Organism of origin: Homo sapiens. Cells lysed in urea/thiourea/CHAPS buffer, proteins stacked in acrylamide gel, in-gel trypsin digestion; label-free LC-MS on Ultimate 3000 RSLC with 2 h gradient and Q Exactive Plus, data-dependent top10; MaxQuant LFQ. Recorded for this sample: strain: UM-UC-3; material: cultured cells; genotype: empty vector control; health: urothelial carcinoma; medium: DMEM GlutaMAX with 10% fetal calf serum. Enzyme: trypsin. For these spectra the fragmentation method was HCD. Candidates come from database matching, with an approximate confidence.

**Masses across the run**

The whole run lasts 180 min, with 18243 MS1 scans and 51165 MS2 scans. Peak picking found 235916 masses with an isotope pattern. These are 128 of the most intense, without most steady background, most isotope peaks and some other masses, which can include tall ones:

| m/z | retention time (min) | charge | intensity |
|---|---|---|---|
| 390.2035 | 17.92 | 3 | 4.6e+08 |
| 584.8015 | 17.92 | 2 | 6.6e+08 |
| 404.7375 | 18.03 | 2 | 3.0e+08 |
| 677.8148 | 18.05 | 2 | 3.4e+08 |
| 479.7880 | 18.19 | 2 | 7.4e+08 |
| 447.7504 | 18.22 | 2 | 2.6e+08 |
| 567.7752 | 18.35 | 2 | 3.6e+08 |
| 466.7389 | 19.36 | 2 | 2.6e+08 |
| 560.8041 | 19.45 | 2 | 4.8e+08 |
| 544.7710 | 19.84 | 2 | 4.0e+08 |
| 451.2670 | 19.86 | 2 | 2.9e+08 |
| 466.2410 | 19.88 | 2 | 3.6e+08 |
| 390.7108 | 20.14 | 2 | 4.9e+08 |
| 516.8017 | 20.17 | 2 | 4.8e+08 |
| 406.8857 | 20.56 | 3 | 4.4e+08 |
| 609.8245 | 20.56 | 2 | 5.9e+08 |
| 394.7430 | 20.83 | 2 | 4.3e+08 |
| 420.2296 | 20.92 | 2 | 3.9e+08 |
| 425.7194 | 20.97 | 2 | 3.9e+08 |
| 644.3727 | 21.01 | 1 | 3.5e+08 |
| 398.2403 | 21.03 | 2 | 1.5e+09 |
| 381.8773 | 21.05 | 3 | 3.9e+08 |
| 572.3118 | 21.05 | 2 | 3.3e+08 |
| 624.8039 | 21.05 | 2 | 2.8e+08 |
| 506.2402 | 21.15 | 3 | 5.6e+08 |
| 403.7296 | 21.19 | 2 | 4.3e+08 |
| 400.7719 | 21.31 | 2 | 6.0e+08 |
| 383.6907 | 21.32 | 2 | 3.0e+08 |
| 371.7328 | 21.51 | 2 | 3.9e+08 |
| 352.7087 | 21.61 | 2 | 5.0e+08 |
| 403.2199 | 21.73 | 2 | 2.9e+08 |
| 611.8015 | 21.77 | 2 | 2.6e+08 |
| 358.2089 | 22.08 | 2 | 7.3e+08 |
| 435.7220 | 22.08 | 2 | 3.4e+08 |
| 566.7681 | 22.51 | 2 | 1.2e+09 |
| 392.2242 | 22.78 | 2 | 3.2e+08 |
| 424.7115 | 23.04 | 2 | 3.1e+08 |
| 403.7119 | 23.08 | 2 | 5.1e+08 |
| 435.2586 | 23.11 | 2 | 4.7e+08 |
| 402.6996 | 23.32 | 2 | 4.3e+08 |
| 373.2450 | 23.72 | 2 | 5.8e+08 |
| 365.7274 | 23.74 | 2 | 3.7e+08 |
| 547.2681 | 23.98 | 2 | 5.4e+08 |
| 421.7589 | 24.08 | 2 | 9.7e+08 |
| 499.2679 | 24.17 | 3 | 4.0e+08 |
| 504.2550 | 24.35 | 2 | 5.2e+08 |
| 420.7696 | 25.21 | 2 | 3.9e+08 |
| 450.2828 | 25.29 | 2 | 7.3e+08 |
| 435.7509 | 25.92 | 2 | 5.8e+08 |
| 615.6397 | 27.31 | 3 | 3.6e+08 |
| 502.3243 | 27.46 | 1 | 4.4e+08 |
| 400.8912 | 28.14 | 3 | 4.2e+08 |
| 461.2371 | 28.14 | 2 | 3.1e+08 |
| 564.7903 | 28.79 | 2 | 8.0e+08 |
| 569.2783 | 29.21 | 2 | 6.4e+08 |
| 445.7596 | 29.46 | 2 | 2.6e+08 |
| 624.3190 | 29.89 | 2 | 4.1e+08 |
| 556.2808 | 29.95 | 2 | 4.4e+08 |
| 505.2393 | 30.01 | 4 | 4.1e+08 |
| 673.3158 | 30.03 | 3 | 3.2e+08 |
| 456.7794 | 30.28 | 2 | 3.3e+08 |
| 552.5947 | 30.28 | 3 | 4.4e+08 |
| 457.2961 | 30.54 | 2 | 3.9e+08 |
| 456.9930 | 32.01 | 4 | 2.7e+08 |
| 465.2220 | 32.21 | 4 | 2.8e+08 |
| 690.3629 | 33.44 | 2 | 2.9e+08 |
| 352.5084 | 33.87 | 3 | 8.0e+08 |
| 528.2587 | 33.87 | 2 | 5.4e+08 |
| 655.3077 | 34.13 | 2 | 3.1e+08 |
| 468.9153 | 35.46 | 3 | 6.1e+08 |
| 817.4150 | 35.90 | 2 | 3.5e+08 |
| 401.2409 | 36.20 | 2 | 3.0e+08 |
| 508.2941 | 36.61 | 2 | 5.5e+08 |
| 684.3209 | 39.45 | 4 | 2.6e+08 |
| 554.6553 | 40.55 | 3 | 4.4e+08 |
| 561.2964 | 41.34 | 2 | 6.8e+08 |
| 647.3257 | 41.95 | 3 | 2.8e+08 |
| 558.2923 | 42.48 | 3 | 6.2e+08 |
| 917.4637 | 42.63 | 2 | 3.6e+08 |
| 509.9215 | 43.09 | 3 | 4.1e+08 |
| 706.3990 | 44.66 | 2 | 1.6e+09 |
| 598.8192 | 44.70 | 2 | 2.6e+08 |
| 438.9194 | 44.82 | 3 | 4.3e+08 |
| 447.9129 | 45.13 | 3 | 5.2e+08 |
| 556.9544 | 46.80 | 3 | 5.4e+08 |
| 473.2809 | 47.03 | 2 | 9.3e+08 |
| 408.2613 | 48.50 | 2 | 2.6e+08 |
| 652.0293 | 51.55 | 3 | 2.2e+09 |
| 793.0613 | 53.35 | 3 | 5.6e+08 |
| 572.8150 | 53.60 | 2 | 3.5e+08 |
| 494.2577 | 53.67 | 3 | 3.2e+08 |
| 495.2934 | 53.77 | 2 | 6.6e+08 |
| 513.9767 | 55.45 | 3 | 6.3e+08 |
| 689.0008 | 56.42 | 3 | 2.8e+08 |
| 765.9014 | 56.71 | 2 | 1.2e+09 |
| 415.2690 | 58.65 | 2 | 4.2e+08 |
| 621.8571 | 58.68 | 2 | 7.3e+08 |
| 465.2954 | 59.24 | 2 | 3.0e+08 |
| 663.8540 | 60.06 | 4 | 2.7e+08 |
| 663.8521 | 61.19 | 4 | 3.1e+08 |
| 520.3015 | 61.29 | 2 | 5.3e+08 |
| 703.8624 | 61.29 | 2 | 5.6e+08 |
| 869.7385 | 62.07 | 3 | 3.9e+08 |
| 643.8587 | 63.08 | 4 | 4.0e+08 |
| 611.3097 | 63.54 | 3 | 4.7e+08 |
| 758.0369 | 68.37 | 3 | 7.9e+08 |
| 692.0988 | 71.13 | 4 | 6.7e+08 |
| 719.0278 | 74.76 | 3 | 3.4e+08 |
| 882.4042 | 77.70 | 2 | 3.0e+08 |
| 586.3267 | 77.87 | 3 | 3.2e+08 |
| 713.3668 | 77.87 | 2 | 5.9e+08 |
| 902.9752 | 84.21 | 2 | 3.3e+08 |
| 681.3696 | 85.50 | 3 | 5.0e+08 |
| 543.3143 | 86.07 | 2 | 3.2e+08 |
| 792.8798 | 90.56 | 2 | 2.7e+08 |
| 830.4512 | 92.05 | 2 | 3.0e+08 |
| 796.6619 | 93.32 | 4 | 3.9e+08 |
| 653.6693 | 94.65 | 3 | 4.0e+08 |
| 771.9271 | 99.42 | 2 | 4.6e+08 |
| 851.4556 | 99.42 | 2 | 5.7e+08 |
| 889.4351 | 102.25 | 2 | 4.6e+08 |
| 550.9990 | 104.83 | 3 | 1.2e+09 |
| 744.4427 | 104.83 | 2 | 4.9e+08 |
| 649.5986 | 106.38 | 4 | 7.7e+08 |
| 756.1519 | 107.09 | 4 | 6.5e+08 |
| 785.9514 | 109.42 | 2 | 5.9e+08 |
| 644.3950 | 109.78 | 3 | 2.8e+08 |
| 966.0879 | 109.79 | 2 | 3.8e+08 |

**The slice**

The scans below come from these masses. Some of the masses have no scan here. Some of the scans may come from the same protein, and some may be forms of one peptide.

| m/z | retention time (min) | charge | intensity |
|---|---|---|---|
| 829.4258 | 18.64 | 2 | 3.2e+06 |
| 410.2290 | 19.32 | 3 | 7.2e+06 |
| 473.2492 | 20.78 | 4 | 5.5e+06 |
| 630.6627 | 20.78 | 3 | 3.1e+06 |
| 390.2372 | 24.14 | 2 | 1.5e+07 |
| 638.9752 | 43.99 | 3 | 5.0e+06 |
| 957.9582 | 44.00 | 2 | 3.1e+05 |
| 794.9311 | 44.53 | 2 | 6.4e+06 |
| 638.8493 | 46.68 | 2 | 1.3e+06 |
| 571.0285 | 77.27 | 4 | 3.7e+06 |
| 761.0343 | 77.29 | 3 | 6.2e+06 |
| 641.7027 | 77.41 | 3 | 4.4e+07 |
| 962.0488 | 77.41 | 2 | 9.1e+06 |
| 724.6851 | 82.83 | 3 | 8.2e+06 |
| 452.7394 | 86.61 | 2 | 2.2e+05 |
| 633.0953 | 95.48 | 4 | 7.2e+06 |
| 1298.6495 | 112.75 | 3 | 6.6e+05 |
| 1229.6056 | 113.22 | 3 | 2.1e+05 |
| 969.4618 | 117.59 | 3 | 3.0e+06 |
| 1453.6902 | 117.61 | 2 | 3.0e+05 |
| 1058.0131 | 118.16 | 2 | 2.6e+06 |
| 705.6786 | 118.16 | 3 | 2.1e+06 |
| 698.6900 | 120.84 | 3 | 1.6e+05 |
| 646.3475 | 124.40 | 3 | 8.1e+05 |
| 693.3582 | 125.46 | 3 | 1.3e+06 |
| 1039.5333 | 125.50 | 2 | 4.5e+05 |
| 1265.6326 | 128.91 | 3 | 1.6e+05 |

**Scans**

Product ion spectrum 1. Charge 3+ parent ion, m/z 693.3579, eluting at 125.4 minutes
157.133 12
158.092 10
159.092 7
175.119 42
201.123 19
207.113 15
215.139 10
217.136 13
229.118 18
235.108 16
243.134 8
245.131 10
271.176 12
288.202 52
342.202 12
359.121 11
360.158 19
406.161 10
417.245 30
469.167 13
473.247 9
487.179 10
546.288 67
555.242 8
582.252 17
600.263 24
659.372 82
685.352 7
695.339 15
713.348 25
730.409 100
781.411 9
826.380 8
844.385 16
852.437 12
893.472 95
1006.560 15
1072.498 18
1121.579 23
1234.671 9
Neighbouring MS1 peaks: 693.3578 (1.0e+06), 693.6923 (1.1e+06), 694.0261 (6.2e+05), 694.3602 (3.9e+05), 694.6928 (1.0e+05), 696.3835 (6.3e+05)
Candidate: GAGGEDLIMLDIYAIEELR, secure, 99%
From: Alanine--tRNA ligase, cytoplasmic (AARS1, P49588)
Peak labels:
157.133 12 unknown
158.092 10 a3
159.092 7 unknown
175.119 42 y1
201.123 19 DL-CO internal
207.113 15 YA-CO internal
215.139 10 IE-CO internal
217.136 13 IM-CO internal
229.118 18 DL internal
235.108 16 YA internal
243.134 8 IE internal
245.131 10 IM internal
271.176 12 y2-NH3
288.202 52 y2
342.202 12 DLI internal
359.121 11 GGED internal
360.158 19 MLD internal
406.161 10 unknown
417.245 30 y3
469.167 13 b6-H2O
473.247 9 unknown
487.179 10 b6
546.288 67 y4
555.242 8 unknown
582.252 17 b7-H2O
600.263 24 b7
659.372 82 y5
685.352 7 a8
695.339 15 b8-H2O
713.348 25 b8
730.409 100 y6
781.411 9 unknown
826.380 8 b9-H2O
844.385 16 b9
852.437 12 unknown
893.472 95 y7
1006.560 15 y8
1072.498 18 b11
1121.579 23 y9
1234.671 9 y10

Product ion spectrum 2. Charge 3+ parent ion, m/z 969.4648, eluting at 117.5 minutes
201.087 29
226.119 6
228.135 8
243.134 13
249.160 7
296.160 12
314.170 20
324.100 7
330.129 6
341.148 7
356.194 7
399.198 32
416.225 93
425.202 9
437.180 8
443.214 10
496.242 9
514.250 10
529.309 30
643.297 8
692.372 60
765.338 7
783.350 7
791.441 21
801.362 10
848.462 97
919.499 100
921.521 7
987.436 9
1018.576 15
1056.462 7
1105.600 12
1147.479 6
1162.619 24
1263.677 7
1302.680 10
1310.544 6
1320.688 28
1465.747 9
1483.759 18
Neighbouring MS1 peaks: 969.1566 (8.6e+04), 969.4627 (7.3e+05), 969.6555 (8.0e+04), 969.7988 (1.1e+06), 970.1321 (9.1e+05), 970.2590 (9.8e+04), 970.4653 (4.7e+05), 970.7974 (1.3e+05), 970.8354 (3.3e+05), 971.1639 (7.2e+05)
Candidate: EALEAESAWC(+57.02)YLYGTGSVAGVYLPGSR, secure, 99%
From: Plectin (PLEC, Q15149)
Peak labels:
201.087 29 b2
226.119 6 unknown
228.135 8 VAG internal
243.134 13 LE internal
249.160 7 unknown
296.160 12 b3-H2O
314.170 20 b3
324.100 7 C(+57.02)Y internal
330.129 6 EAE internal
341.148 7 unknown
356.194 7 unknown
399.198 32 y4-NH3
416.225 93 y4
425.202 9 b4-H2O
437.180 8 unknown
443.214 10 b4
496.242 9 b5-H2O
514.250 10 b5
529.309 30 y5
643.297 8 b6
692.372 60 y6
765.338 7 unknown
783.350 7 b8-H2O
791.441 21 y7
801.362 10 b8
848.462 97 y8
919.499 100 y9
921.521 7 unknown
987.436 9 b9
1018.576 15 y10
1056.462 7 unknown
1105.600 12 y11
1147.479 6 b10
1162.619 24 y12
1263.677 7 y13
1302.680 10 y14-H2O
1310.544 6 b11
1320.688 28 y14
1465.747 9 y15-H2O
1483.759 18 y15

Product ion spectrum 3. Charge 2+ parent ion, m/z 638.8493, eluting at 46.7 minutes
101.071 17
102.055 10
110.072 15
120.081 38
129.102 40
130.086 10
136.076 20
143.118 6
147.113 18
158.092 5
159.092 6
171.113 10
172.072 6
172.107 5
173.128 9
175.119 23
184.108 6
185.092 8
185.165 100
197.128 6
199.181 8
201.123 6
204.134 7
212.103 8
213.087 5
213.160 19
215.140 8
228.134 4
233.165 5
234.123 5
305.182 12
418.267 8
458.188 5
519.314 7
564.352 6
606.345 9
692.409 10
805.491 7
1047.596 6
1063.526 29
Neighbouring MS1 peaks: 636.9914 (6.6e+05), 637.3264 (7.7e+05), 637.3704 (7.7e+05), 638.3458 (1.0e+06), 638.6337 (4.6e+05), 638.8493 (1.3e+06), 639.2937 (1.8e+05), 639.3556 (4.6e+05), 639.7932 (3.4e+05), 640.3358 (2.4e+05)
Candidate: QTNQLQYLLR, probable, 90%
From: Bromodomain-containing protein 4 (BRD4, O60885)
Peak labels:
101.071 17 a1
102.055 10 unknown
110.072 15 unknown
120.081 38 unknown
129.102 40 unknown
130.086 10 unknown
136.076 20 immonium Y
143.118 6 unknown
147.113 18 unknown
158.092 5 y1-NH3
159.092 6 unknown
171.113 10 unknown
172.072 6 unknown
172.107 5 unknown
173.128 9 unknown
175.119 23 y1
184.108 6 unknown
185.092 8 unknown
185.165 100 unknown
197.128 6 unknown
199.181 8 unknown
201.123 6 unknown
204.134 7 unknown
212.103 8 b2-H2O
213.087 5 b2-NH3
213.160 19 unknown
215.140 8 unknown
228.134 4 unknown
233.165 5 unknown
234.123 5 unknown
305.182 12 unknown
418.267 8 unknown
458.188 5 unknown
519.314 7 unknown
564.352 6 y4
606.345 9 unknown
692.409 10 y5
805.491 7 y6
1047.596 6 y8
1063.526 29 unknown

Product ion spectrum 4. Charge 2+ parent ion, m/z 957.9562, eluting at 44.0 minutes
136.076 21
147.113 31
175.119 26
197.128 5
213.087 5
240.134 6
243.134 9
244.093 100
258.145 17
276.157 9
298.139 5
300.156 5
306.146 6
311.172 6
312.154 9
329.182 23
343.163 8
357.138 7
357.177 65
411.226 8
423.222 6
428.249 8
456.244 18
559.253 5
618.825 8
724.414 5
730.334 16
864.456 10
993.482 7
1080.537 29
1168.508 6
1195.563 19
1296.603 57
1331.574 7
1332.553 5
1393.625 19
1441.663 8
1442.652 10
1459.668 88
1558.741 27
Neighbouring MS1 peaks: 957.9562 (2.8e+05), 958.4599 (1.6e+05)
Candidate: GGELVYTDSEARDVFEK, secure, 99%
From: Plectin (PLEC, Q15149)
Peak labels:
136.076 21 immonium Y
147.113 31 y1
175.119 26 unknown
197.128 5 unknown
213.087 5 unknown
240.134 6 unknown
243.134 9 EL internal
244.093 100 b3
258.145 17 y2-H2O
276.157 9 y2
298.139 5 unknown
300.156 5 GEL internal
306.146 6 unknown
311.172 6 unknown
312.154 9 unknown
329.182 23 a4
343.163 8 unknown
357.138 7 unknown
357.177 65 b4
411.226 8 unknown
423.222 6 y3
428.249 8 a5
456.244 18 b5
559.253 5 unknown
618.825 8 unknown
724.414 5 unknown
730.334 16 y12++
864.456 10 y7
993.482 7 unknown
1080.537 29 y9
1168.508 6 unknown
1195.563 19 y10
1296.603 57 y11
1331.574 7 unknown
1332.553 5 unknown
1393.625 19 b13
1441.663 8 y12-H2O
1442.652 10 y12-NH3
1459.668 88 y12
1558.741 27 y13

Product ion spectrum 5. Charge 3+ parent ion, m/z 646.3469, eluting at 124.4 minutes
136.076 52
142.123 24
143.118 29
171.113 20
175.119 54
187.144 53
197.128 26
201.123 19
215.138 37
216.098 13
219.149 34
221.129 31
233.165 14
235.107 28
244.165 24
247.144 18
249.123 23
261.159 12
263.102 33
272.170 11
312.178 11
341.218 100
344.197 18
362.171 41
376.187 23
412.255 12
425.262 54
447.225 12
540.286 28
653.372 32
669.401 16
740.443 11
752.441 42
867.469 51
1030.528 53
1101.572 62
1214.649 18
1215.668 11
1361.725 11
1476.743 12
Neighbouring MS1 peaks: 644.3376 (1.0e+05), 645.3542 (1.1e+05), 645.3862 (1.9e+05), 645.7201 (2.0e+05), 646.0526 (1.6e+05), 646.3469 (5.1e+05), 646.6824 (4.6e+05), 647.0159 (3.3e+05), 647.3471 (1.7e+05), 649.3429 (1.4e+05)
Candidate: ITFVDFLAYDVLDLHR, secure, 99%
From: Glutathione S-transferase Mu 4 (GSTM4, Q03013)
Peak labels:
136.076 52 immonium Y
142.123 24 unknown
143.118 29 unknown
171.113 20 unknown
175.119 54 y1
187.144 53 a2
197.128 26 b2-H2O
201.123 19 unknown
215.138 37 b2
216.098 13 unknown
219.149 34 FV-CO internal
221.129 31 TF-CO internal
233.165 14 FL-CO internal
235.107 28 AY internal
244.165 24 unknown
247.144 18 FV internal
249.123 23 TF internal
261.159 12 FL internal
263.102 33 DF internal
272.170 11 unknown
312.178 11 y2
341.218 100 unknown
344.197 18 b3-H2O
362.171 41 FVD internal
376.187 23 DFL internal
412.255 12 unknown
425.262 54 y3
447.225 12 DFLA internal
540.286 28 y4
653.372 32 y5
669.401 16 unknown
740.443 11 unknown
752.441 42 y6
867.469 51 y7
1030.528 53 y8
1101.572 62 y9
1214.649 18 y10
1215.668 11 unknown
1361.725 11 y11
1476.743 12 y12

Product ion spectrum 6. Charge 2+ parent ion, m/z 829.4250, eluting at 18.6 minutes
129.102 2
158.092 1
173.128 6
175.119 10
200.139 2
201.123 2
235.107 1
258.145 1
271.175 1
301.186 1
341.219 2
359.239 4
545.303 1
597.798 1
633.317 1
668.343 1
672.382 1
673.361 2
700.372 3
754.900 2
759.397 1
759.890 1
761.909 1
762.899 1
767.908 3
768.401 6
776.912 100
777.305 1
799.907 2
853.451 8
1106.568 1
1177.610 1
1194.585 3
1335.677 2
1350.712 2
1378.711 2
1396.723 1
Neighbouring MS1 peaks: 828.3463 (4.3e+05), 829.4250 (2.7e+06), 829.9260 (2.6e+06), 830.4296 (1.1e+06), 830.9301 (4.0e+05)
Candidate: SIGTANRPM(+57.02)GAGEALR, outside chance, 35%
From: Interleukin enhancer-binding factor 3 (ILF3, Q12906), if the peptide is right
Peak labels:
129.102 2 unknown
158.092 1 y1-NH3
173.128 6 a2
175.119 10 y1
200.139 2 unknown
201.123 2 b2
235.107 1 unknown
258.145 1 b3
271.175 1 y2-NH3
301.186 1 unknown
341.219 2 unknown
359.239 4 y3
545.303 1 y5
597.798 1 unknown
633.317 1 unknown
668.343 1 unknown
672.382 1 a7
673.361 2 y7
700.372 3 b7
754.900 2 unknown
759.397 1 unknown
759.890 1 unknown
761.909 1 unknown
762.899 1 unknown
767.908 3 unknown
768.401 6 unknown
776.912 100 unknown
777.305 1 unknown
799.907 2 unknown
853.451 8 unknown
1106.568 1 unknown
1177.610 1 unknown
1194.585 3 unknown
1335.677 2 unknown
1350.712 2 unknown
1378.711 2 unknown
1396.723 1 unknown

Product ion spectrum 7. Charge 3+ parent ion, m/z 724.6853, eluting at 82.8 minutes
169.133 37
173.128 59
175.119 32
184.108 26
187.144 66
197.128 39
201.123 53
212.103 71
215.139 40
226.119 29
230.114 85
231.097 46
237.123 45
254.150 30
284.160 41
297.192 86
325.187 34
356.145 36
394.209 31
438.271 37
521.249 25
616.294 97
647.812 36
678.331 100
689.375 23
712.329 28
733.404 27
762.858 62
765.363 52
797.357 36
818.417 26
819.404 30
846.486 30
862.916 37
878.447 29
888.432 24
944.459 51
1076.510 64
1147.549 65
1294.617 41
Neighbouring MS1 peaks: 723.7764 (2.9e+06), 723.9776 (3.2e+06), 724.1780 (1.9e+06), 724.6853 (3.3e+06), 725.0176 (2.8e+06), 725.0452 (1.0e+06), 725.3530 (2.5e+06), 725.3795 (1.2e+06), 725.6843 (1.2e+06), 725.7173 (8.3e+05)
Candidate: none found

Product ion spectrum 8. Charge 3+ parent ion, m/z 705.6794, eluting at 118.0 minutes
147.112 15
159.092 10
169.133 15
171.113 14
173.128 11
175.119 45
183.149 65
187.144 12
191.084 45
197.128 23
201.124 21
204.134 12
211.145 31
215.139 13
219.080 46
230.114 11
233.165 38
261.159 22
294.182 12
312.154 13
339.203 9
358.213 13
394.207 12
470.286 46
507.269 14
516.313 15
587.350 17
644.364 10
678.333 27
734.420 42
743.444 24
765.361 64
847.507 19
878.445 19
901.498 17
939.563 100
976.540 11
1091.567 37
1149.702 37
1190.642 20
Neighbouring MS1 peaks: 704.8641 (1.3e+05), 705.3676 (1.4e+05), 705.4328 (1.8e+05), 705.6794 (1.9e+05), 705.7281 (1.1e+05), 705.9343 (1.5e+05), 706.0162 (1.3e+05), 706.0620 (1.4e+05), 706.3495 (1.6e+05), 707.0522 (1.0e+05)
Candidate: AGTLSITEFADMLSGNAGGFR, probable, 90%
From: Plectin (PLEC, Q15149)
Peak labels:
147.112 15 unknown
159.092 10 unknown
169.133 15 unknown
171.113 14 unknown
173.128 11 unknown
175.119 45 y1
183.149 65 unknown
187.144 12 unknown
191.084 45 unknown
197.128 23 unknown
201.124 21 unknown
204.134 12 unknown
211.145 31 unknown
215.139 13 unknown
219.080 46 unknown
230.114 11 b3
233.165 38 unknown
261.159 22 unknown
294.182 12 unknown
312.154 13 unknown
339.203 9 unknown
358.213 13 unknown
394.207 12 unknown
470.286 46 unknown
507.269 14 y5
516.313 15 unknown
587.350 17 unknown
644.364 10 b7
678.333 27 y7
734.420 42 unknown
743.444 24 unknown
765.361 64 y8
847.507 19 unknown
878.445 19 y9
901.498 17 unknown
939.563 100 unknown
976.540 11 unknown
1091.567 37 unknown
1149.702 37 unknown
1190.642 20 unknown
Further peaks fit a co-eluting peptide: FLPLPVVQLLDR, 2+, precursor 705.43. Ions: 261.159: b2 | 358.213: b3 | 516.313: y4 | 743.444: y6 | 939.563: y8 | 1149.702: y10

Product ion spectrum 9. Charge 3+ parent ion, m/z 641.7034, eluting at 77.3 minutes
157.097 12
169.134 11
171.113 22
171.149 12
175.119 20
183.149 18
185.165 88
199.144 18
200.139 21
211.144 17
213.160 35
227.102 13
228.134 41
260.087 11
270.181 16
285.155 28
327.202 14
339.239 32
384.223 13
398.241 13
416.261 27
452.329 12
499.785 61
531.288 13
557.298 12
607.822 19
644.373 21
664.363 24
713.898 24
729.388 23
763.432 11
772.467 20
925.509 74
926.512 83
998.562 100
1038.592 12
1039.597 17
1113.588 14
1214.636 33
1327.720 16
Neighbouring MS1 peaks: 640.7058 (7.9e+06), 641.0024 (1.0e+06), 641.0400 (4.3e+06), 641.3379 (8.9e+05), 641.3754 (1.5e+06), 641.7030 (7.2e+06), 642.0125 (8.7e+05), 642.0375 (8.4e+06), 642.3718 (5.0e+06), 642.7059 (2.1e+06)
Candidate: LGVQVVITDPEKLDQIR, secure, 99%
From: T-complex protein 1 subunit alpha (TCP1, P17987)
Peak labels:
157.097 12 GV internal
169.134 11 unknown
171.113 22 b2
171.149 12 VV-CO internal
175.119 20 y1
183.149 18 unknown
185.165 88 VI-CO internal
199.144 18 VV internal
200.139 21 VQ-CO internal
211.144 17 unknown
213.160 35 VI internal
227.102 13 PE internal
228.134 41 VQ internal
260.087 11 unknown
270.181 16 b3
285.155 28 GVQ internal
327.202 14 VQV internal
339.239 32 unknown
384.223 13 GVQV internal
398.241 13 b4
416.261 27 y3
452.329 12 unknown
499.785 61 y8++
531.288 13 y4
557.298 12 y9++
607.822 19 y10++
644.373 21 y5
664.363 24 y11++
713.898 24 y12++
729.388 23 unknown
763.432 11 y13++
772.467 20 y6
925.509 74 unknown
926.512 83 unknown
998.562 100 y8
1038.592 12 unknown
1039.597 17 unknown
1113.588 14 y9
1214.636 33 y10
1327.720 16 y11

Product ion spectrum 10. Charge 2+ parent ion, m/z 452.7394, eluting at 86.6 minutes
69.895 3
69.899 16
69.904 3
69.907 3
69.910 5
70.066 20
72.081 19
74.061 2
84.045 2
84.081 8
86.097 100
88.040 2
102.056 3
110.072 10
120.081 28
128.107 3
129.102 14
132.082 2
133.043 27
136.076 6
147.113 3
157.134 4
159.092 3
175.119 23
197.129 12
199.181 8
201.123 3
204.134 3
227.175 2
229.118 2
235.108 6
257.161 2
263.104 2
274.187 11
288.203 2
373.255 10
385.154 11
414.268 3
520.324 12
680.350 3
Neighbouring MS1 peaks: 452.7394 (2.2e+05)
Candidate: (-17.03)-QLC(+57.02)FVVR, secure, 99%
From: Interleukin-13 receptor subunit alpha-2 (IL13RA2, Q14627)
Peak labels:
69.895 3 unknown
69.899 16 unknown
69.904 3 unknown
69.907 3 unknown
69.910 5 unknown
70.066 20 unknown
72.081 19 immonium V
74.061 2 unknown
84.045 2 a1
84.081 8 unknown
86.097 100 immonium L/I
88.040 2 unknown
102.056 3 unknown
110.072 10 unknown
120.081 28 immonium F
128.107 3 unknown
129.102 14 unknown
132.082 2 unknown
133.043 27 immonium C(cam)
136.076 6 unknown
147.113 3 unknown
157.134 4 unknown
159.092 3 unknown
175.119 23 y1
197.129 12 a2
199.181 8 unknown
201.123 3 unknown
204.134 3 unknown
227.175 2 unknown
229.118 2 unknown
235.108 6 unknown
257.161 2 y2-NH3
263.104 2 unknown
274.187 11 y2
288.203 2 unknown
373.255 10 y3
385.154 11 b3
414.268 3 unknown
520.324 12 y4
680.350 3 y5

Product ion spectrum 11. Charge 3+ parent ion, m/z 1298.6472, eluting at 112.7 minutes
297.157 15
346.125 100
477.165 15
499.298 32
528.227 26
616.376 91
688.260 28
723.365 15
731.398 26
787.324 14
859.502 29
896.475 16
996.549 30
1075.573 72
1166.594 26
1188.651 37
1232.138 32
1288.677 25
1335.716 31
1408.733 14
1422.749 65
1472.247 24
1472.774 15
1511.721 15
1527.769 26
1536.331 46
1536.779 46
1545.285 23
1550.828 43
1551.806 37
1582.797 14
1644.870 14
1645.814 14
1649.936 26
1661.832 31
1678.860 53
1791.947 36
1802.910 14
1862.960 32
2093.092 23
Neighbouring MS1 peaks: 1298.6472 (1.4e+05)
Candidate: SEEMQTVQQEQLLQETQ(+0.98)ALQQSFLSEKDSLLQR, favoured, 65% / SEEMQTVQQEQLLQ(+0.98)ETQALQQSFLSEKDSLLQR, outside chance, 25%
These differ only in where the modification sits.
From: Plectin (PLEC, Q15149)
Peak labels (first sequence):
297.157 15 unknown
346.125 100 b3
477.165 15 b4
499.298 32 unknown
528.227 26 unknown
616.376 91 y5
688.260 28 b6-H2O
723.365 15 unknown
731.398 26 y6
787.324 14 b7-H2O
859.502 29 y7
896.475 16 y15++
996.549 30 unknown
1075.573 72 y9
1166.594 26 y20-H2O++
1188.651 37 y10
1232.138 32 y21++
1288.677 25 y22++
1335.716 31 y11
1408.733 14 y24-NH3++
1422.749 65 y12
1472.247 24 y25-H2O++
1472.774 15 y25-NH3++
1511.721 15 unknown
1527.769 26 unknown
1536.331 46 unknown
1536.779 46 y26-NH3++
1545.285 23 y26++
1550.828 43 y13
1551.806 37 unknown
1582.797 14 unknown
1644.870 14 unknown
1645.814 14 unknown
1649.936 26 unknown
1661.832 31 y14-NH3
1678.860 53 y14
1791.947 36 y15
1802.910 14 unknown
1862.960 32 y16
2093.092 23 y18

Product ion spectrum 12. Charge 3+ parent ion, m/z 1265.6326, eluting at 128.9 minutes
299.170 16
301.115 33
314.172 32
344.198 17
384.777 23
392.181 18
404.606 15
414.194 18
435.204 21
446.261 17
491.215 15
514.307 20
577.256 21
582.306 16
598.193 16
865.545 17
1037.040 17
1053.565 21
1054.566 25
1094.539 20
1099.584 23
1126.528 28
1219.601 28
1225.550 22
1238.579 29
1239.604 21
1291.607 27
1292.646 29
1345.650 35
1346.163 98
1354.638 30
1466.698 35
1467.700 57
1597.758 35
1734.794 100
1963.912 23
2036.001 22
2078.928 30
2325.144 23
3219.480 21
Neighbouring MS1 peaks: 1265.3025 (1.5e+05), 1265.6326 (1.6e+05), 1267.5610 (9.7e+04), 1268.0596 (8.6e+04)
Candidate: YIDQGIAELVPGVLFVDEVHMLDIEC(+57.02)FTYLHR selected as M+3, uncertain, 60%
From: RuvB-like 1 (RUVBL1, Q9Y265), if the peptide is right
Peak labels:
299.170 16 QGI internal
301.115 33 unknown
314.172 32 unknown
344.198 17 unknown
384.777 23 unknown
392.181 18 b3
404.606 15 unknown
414.194 18 IDQG internal
435.204 21 unknown
446.261 17 unknown
491.215 15 unknown
514.307 20 unknown
577.256 21 b5
582.306 16 unknown
598.193 16 unknown
865.545 17 unknown
1037.040 17 unknown
1053.565 21 unknown
1054.566 25 unknown
1094.539 20 unknown
1099.584 23 unknown
1126.528 28 unknown
1219.601 28 unknown
1225.550 22 unknown
1238.579 29 y9
1239.604 21 unknown
1291.607 27 unknown
1292.646 29 unknown
1345.650 35 y22++
1346.163 98 unknown
1354.638 30 unknown
1466.698 35 y11
1467.700 57 y11 isotope
1597.758 35 unknown
1734.794 100 y13
1963.912 23 unknown
2036.001 22 unknown
2078.928 30 unknown
2325.144 23 unknown
3219.480 21 unknown

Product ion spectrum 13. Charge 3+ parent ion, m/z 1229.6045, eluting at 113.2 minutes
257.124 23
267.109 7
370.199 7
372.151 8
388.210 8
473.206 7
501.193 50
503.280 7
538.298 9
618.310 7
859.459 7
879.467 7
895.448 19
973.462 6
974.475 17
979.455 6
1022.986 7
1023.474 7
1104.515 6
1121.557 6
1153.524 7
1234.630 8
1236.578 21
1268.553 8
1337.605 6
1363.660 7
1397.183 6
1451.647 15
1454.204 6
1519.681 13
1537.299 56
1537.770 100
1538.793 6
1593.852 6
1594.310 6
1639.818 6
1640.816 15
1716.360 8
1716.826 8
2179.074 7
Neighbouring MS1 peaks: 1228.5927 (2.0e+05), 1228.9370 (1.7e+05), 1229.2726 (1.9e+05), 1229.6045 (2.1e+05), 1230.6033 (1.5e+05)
Candidate: IHHELNQFC(+57.02)SAHTLQEVYIELFDQIDENLK selected as M+3, probable, 90%
From: Erlin-1 (ERLIN1, O75477)
Peak labels:
257.124 23 unknown
267.109 7 unknown
370.199 7 b3-H2O
372.151 8 unknown
388.210 8 b3
473.206 7 unknown
501.193 50 unknown
503.280 7 y4
538.298 9 unknown
618.310 7 y5
859.459 7 y7
879.467 7 unknown
895.448 19 unknown
973.462 6 b16++
974.475 17 y8
979.455 6 unknown
1022.986 7 b17++
1023.474 7 unknown
1104.515 6 b18++
1121.557 6 y9
1153.524 7 unknown
1234.630 8 y10
1236.578 21 unknown
1268.553 8 unknown
1337.605 6 b11
1363.660 7 y11
1397.183 6 unknown
1451.647 15 unknown
1454.204 6 unknown
1519.681 13 unknown
1537.299 56 unknown
1537.770 100 unknown
1538.793 6 unknown
1593.852 6 unknown
1594.310 6 unknown
1639.818 6 y13
1640.816 15 y13 isotope
1716.360 8 unknown
1716.826 8 unknown
2179.074 7 unknown

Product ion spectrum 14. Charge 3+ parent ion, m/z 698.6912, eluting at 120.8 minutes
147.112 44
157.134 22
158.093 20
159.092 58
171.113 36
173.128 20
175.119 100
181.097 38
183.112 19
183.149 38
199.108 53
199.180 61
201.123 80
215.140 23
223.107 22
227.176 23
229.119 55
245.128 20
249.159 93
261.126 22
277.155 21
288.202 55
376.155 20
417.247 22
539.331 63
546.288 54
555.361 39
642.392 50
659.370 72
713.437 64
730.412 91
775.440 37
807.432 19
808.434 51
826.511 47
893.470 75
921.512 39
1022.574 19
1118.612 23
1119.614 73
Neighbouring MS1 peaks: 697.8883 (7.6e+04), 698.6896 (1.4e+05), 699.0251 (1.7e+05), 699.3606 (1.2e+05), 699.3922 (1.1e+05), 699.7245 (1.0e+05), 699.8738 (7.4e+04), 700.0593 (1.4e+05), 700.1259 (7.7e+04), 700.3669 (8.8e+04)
Against scan 1, the neutral mass is about 16.00 Da heavier. Recurring here: scan 1's y1, y2, y3, y4, y5, y6 and y7.
Candidate: GAGGEDLIM(+15.99)LDIYAIEELR, probable, 90%
From: Alanine--tRNA ligase, cytoplasmic (AARS1, P49588)
Peak labels:
147.112 44 unknown
157.134 22 unknown
158.093 20 a3
159.092 58 unknown
171.113 36 unknown
173.128 20 unknown
175.119 100 y1
181.097 38 unknown
183.112 19 unknown
183.149 38 unknown
199.108 53 unknown
199.180 61 unknown
201.123 80 unknown
215.140 23 unknown
223.107 22 unknown
227.176 23 unknown
229.119 55 unknown
245.128 20 unknown
249.159 93 unknown
261.126 22 unknown
277.155 21 unknown
288.202 55 y2
376.155 20 M(+15.99)LD internal
417.247 22 y3
539.331 63 unknown
546.288 54 y4
555.361 39 unknown
642.392 50 unknown
659.370 72 y5
713.437 64 unknown
730.412 91 y6
775.440 37 unknown
807.432 19 unknown
808.434 51 unknown
826.511 47 unknown
893.470 75 y7
921.512 39 unknown
1022.574 19 unknown
1118.612 23 unknown
1119.614 73 unknown

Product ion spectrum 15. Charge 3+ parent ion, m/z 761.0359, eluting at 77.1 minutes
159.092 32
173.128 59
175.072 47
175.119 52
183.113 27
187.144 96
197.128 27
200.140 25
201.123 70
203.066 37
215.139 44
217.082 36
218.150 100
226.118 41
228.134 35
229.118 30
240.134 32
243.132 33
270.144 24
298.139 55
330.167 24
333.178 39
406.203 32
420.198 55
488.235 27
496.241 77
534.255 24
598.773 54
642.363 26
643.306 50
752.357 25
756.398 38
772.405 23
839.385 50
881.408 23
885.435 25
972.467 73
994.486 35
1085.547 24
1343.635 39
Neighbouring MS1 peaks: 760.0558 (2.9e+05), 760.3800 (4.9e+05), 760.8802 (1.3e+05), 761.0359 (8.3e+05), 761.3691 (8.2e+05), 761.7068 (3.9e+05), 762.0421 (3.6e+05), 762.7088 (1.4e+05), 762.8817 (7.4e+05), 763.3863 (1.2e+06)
Candidate: DSIEKEHVEEISELFYDAK, secure, 99%
From: RuvB-like 1 (RUVBL1, Q9Y265)
Peak labels:
159.092 32 unknown
173.128 59 unknown
175.072 47 a2
175.119 52 unknown
183.113 27 unknown
187.144 96 unknown
197.128 27 unknown
200.140 25 y2-H2O
201.123 70 y2-NH3
203.066 37 b2
215.139 44 IE-CO internal
217.082 36 SE internal
218.150 100 y2
226.118 41 unknown
228.134 35 unknown
229.118 30 VE internal
240.134 32 unknown
243.132 33 IE internal
270.144 24 unknown
298.139 55 b3-H2O
330.167 24 SIE internal
333.178 39 y3
406.203 32 unknown
420.198 55 b7++
488.235 27 unknown
496.241 77 y4
534.255 24 b9++
598.773 54 b10++
642.363 26 unknown
643.306 50 y5
752.357 25 unknown
756.398 38 y6
772.405 23 unknown
839.385 50 b7
881.408 23 unknown
885.435 25 y7
972.467 73 y8
994.486 35 unknown
1085.547 24 y9
1343.635 39 y11

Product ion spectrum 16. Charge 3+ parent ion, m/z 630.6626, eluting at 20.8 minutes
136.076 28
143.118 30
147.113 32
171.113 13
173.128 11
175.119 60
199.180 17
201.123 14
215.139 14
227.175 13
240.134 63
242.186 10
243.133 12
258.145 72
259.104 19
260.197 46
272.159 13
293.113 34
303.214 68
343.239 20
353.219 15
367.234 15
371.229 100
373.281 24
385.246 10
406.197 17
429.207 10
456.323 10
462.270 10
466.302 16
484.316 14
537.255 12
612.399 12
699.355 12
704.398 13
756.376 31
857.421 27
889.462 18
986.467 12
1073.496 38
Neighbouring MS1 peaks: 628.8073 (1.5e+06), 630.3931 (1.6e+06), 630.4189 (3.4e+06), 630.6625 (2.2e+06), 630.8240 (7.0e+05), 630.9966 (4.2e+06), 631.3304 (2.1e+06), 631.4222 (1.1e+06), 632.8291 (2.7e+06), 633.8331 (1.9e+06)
Candidate: GLKYELISETGGSHDKR, secure, 99%
From: Interleukin enhancer-binding factor 3 (ILF3, Q12906) (or a close relative)
Peak labels:
136.076 28 immonium Y
143.118 30 a2
147.113 32 unknown
171.113 13 b2
173.128 11 unknown
175.119 60 y1
199.180 17 unknown
201.123 14 unknown
215.139 14 unknown
227.175 13 unknown
240.134 63 unknown
242.186 10 unknown
243.133 12 unknown
258.145 72 unknown
259.104 19 unknown
260.197 46 unknown
272.159 13 unknown
293.113 34 unknown
303.214 68 y2
343.239 20 unknown
353.219 15 unknown
367.234 15 unknown
371.229 100 unknown
373.281 24 unknown
385.246 10 unknown
406.197 17 YEL internal
429.207 10 unknown
456.323 10 unknown
462.270 10 b4
466.302 16 unknown
484.316 14 unknown
537.255 12 y10++
612.399 12 unknown
699.355 12 y6
704.398 13 b6
756.376 31 y7
857.421 27 y8
889.462 18 unknown
986.467 12 y9
1073.496 38 y10

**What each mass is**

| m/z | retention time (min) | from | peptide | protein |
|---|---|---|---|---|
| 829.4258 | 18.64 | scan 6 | SIGTANRPM(+57.02)GAGEALR (only a guess) | ILF3, if the peptide is right |
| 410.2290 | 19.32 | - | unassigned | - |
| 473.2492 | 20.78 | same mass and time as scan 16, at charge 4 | GLKYELISETGGSHDKR | ILF3 (or a close relative) |
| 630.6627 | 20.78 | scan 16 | GLKYELISETGGSHDKR | ILF3 (or a close relative) |
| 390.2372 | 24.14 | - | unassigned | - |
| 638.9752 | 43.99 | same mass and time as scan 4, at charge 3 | GGELVYTDSEARDVFEK | PLEC |
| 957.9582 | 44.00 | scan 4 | GGELVYTDSEARDVFEK | PLEC |
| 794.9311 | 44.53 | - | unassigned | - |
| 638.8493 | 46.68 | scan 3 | QTNQLQYLLR | BRD4 |
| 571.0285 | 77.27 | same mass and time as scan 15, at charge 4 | DSIEKEHVEEISELFYDAK | RUVBL1 |
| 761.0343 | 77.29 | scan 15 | DSIEKEHVEEISELFYDAK | RUVBL1 |
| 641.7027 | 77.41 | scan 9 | LGVQVVITDPEKLDQIR | TCP1 |
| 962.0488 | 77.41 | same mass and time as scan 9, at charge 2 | LGVQVVITDPEKLDQIR | TCP1 |
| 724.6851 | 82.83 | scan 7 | unassigned | - |
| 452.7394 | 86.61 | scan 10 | (-17.03)-QLC(+57.02)FVVR | IL13RA2 |
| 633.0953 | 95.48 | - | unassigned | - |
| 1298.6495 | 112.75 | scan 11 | SEEMQTVQQEQLLQETQ(+0.98)ALQQSFLSEKDSLLQR (site uncertain) | PLEC |
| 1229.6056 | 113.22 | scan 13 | IHHELNQFC(+57.02)SAHTLQEVYIELFDQIDENLK selected as M+3 | ERLIN1 |
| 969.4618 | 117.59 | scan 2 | EALEAESAWC(+57.02)YLYGTGSVAGVYLPGSR | PLEC |
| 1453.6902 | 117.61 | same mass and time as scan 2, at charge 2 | EALEAESAWC(+57.02)YLYGTGSVAGVYLPGSR | PLEC |
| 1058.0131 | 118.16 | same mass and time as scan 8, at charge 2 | AGTLSITEFADMLSGNAGGFR | PLEC |
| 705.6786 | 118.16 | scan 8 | AGTLSITEFADMLSGNAGGFR | PLEC |
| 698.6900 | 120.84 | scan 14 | GAGGEDLIM(+15.99)LDIYAIEELR | AARS1 |
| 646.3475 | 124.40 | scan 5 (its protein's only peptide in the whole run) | ITFVDFLAYDVLDLHR | GSTM4 (rests on one peptide) |
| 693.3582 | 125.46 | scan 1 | GAGGEDLIMLDIYAIEELR | AARS1 |
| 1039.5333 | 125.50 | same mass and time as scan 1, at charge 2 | GAGGEDLIMLDIYAIEELR | AARS1 |
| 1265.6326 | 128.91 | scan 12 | YIDQGIAELVPGVLFVDEVHMLDIEC(+57.02)FTYLHR selected as M+3 (uncertain) | RUVBL1, if the peptide is right |

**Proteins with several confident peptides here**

- Scans 2, 4, 8 and 11: 4 peptides of Plectin (PLEC, Q15149). These scans cover residues 2610-2642, 3028-3044, 3812-3838 and 4361-4381 of its 4684 residues.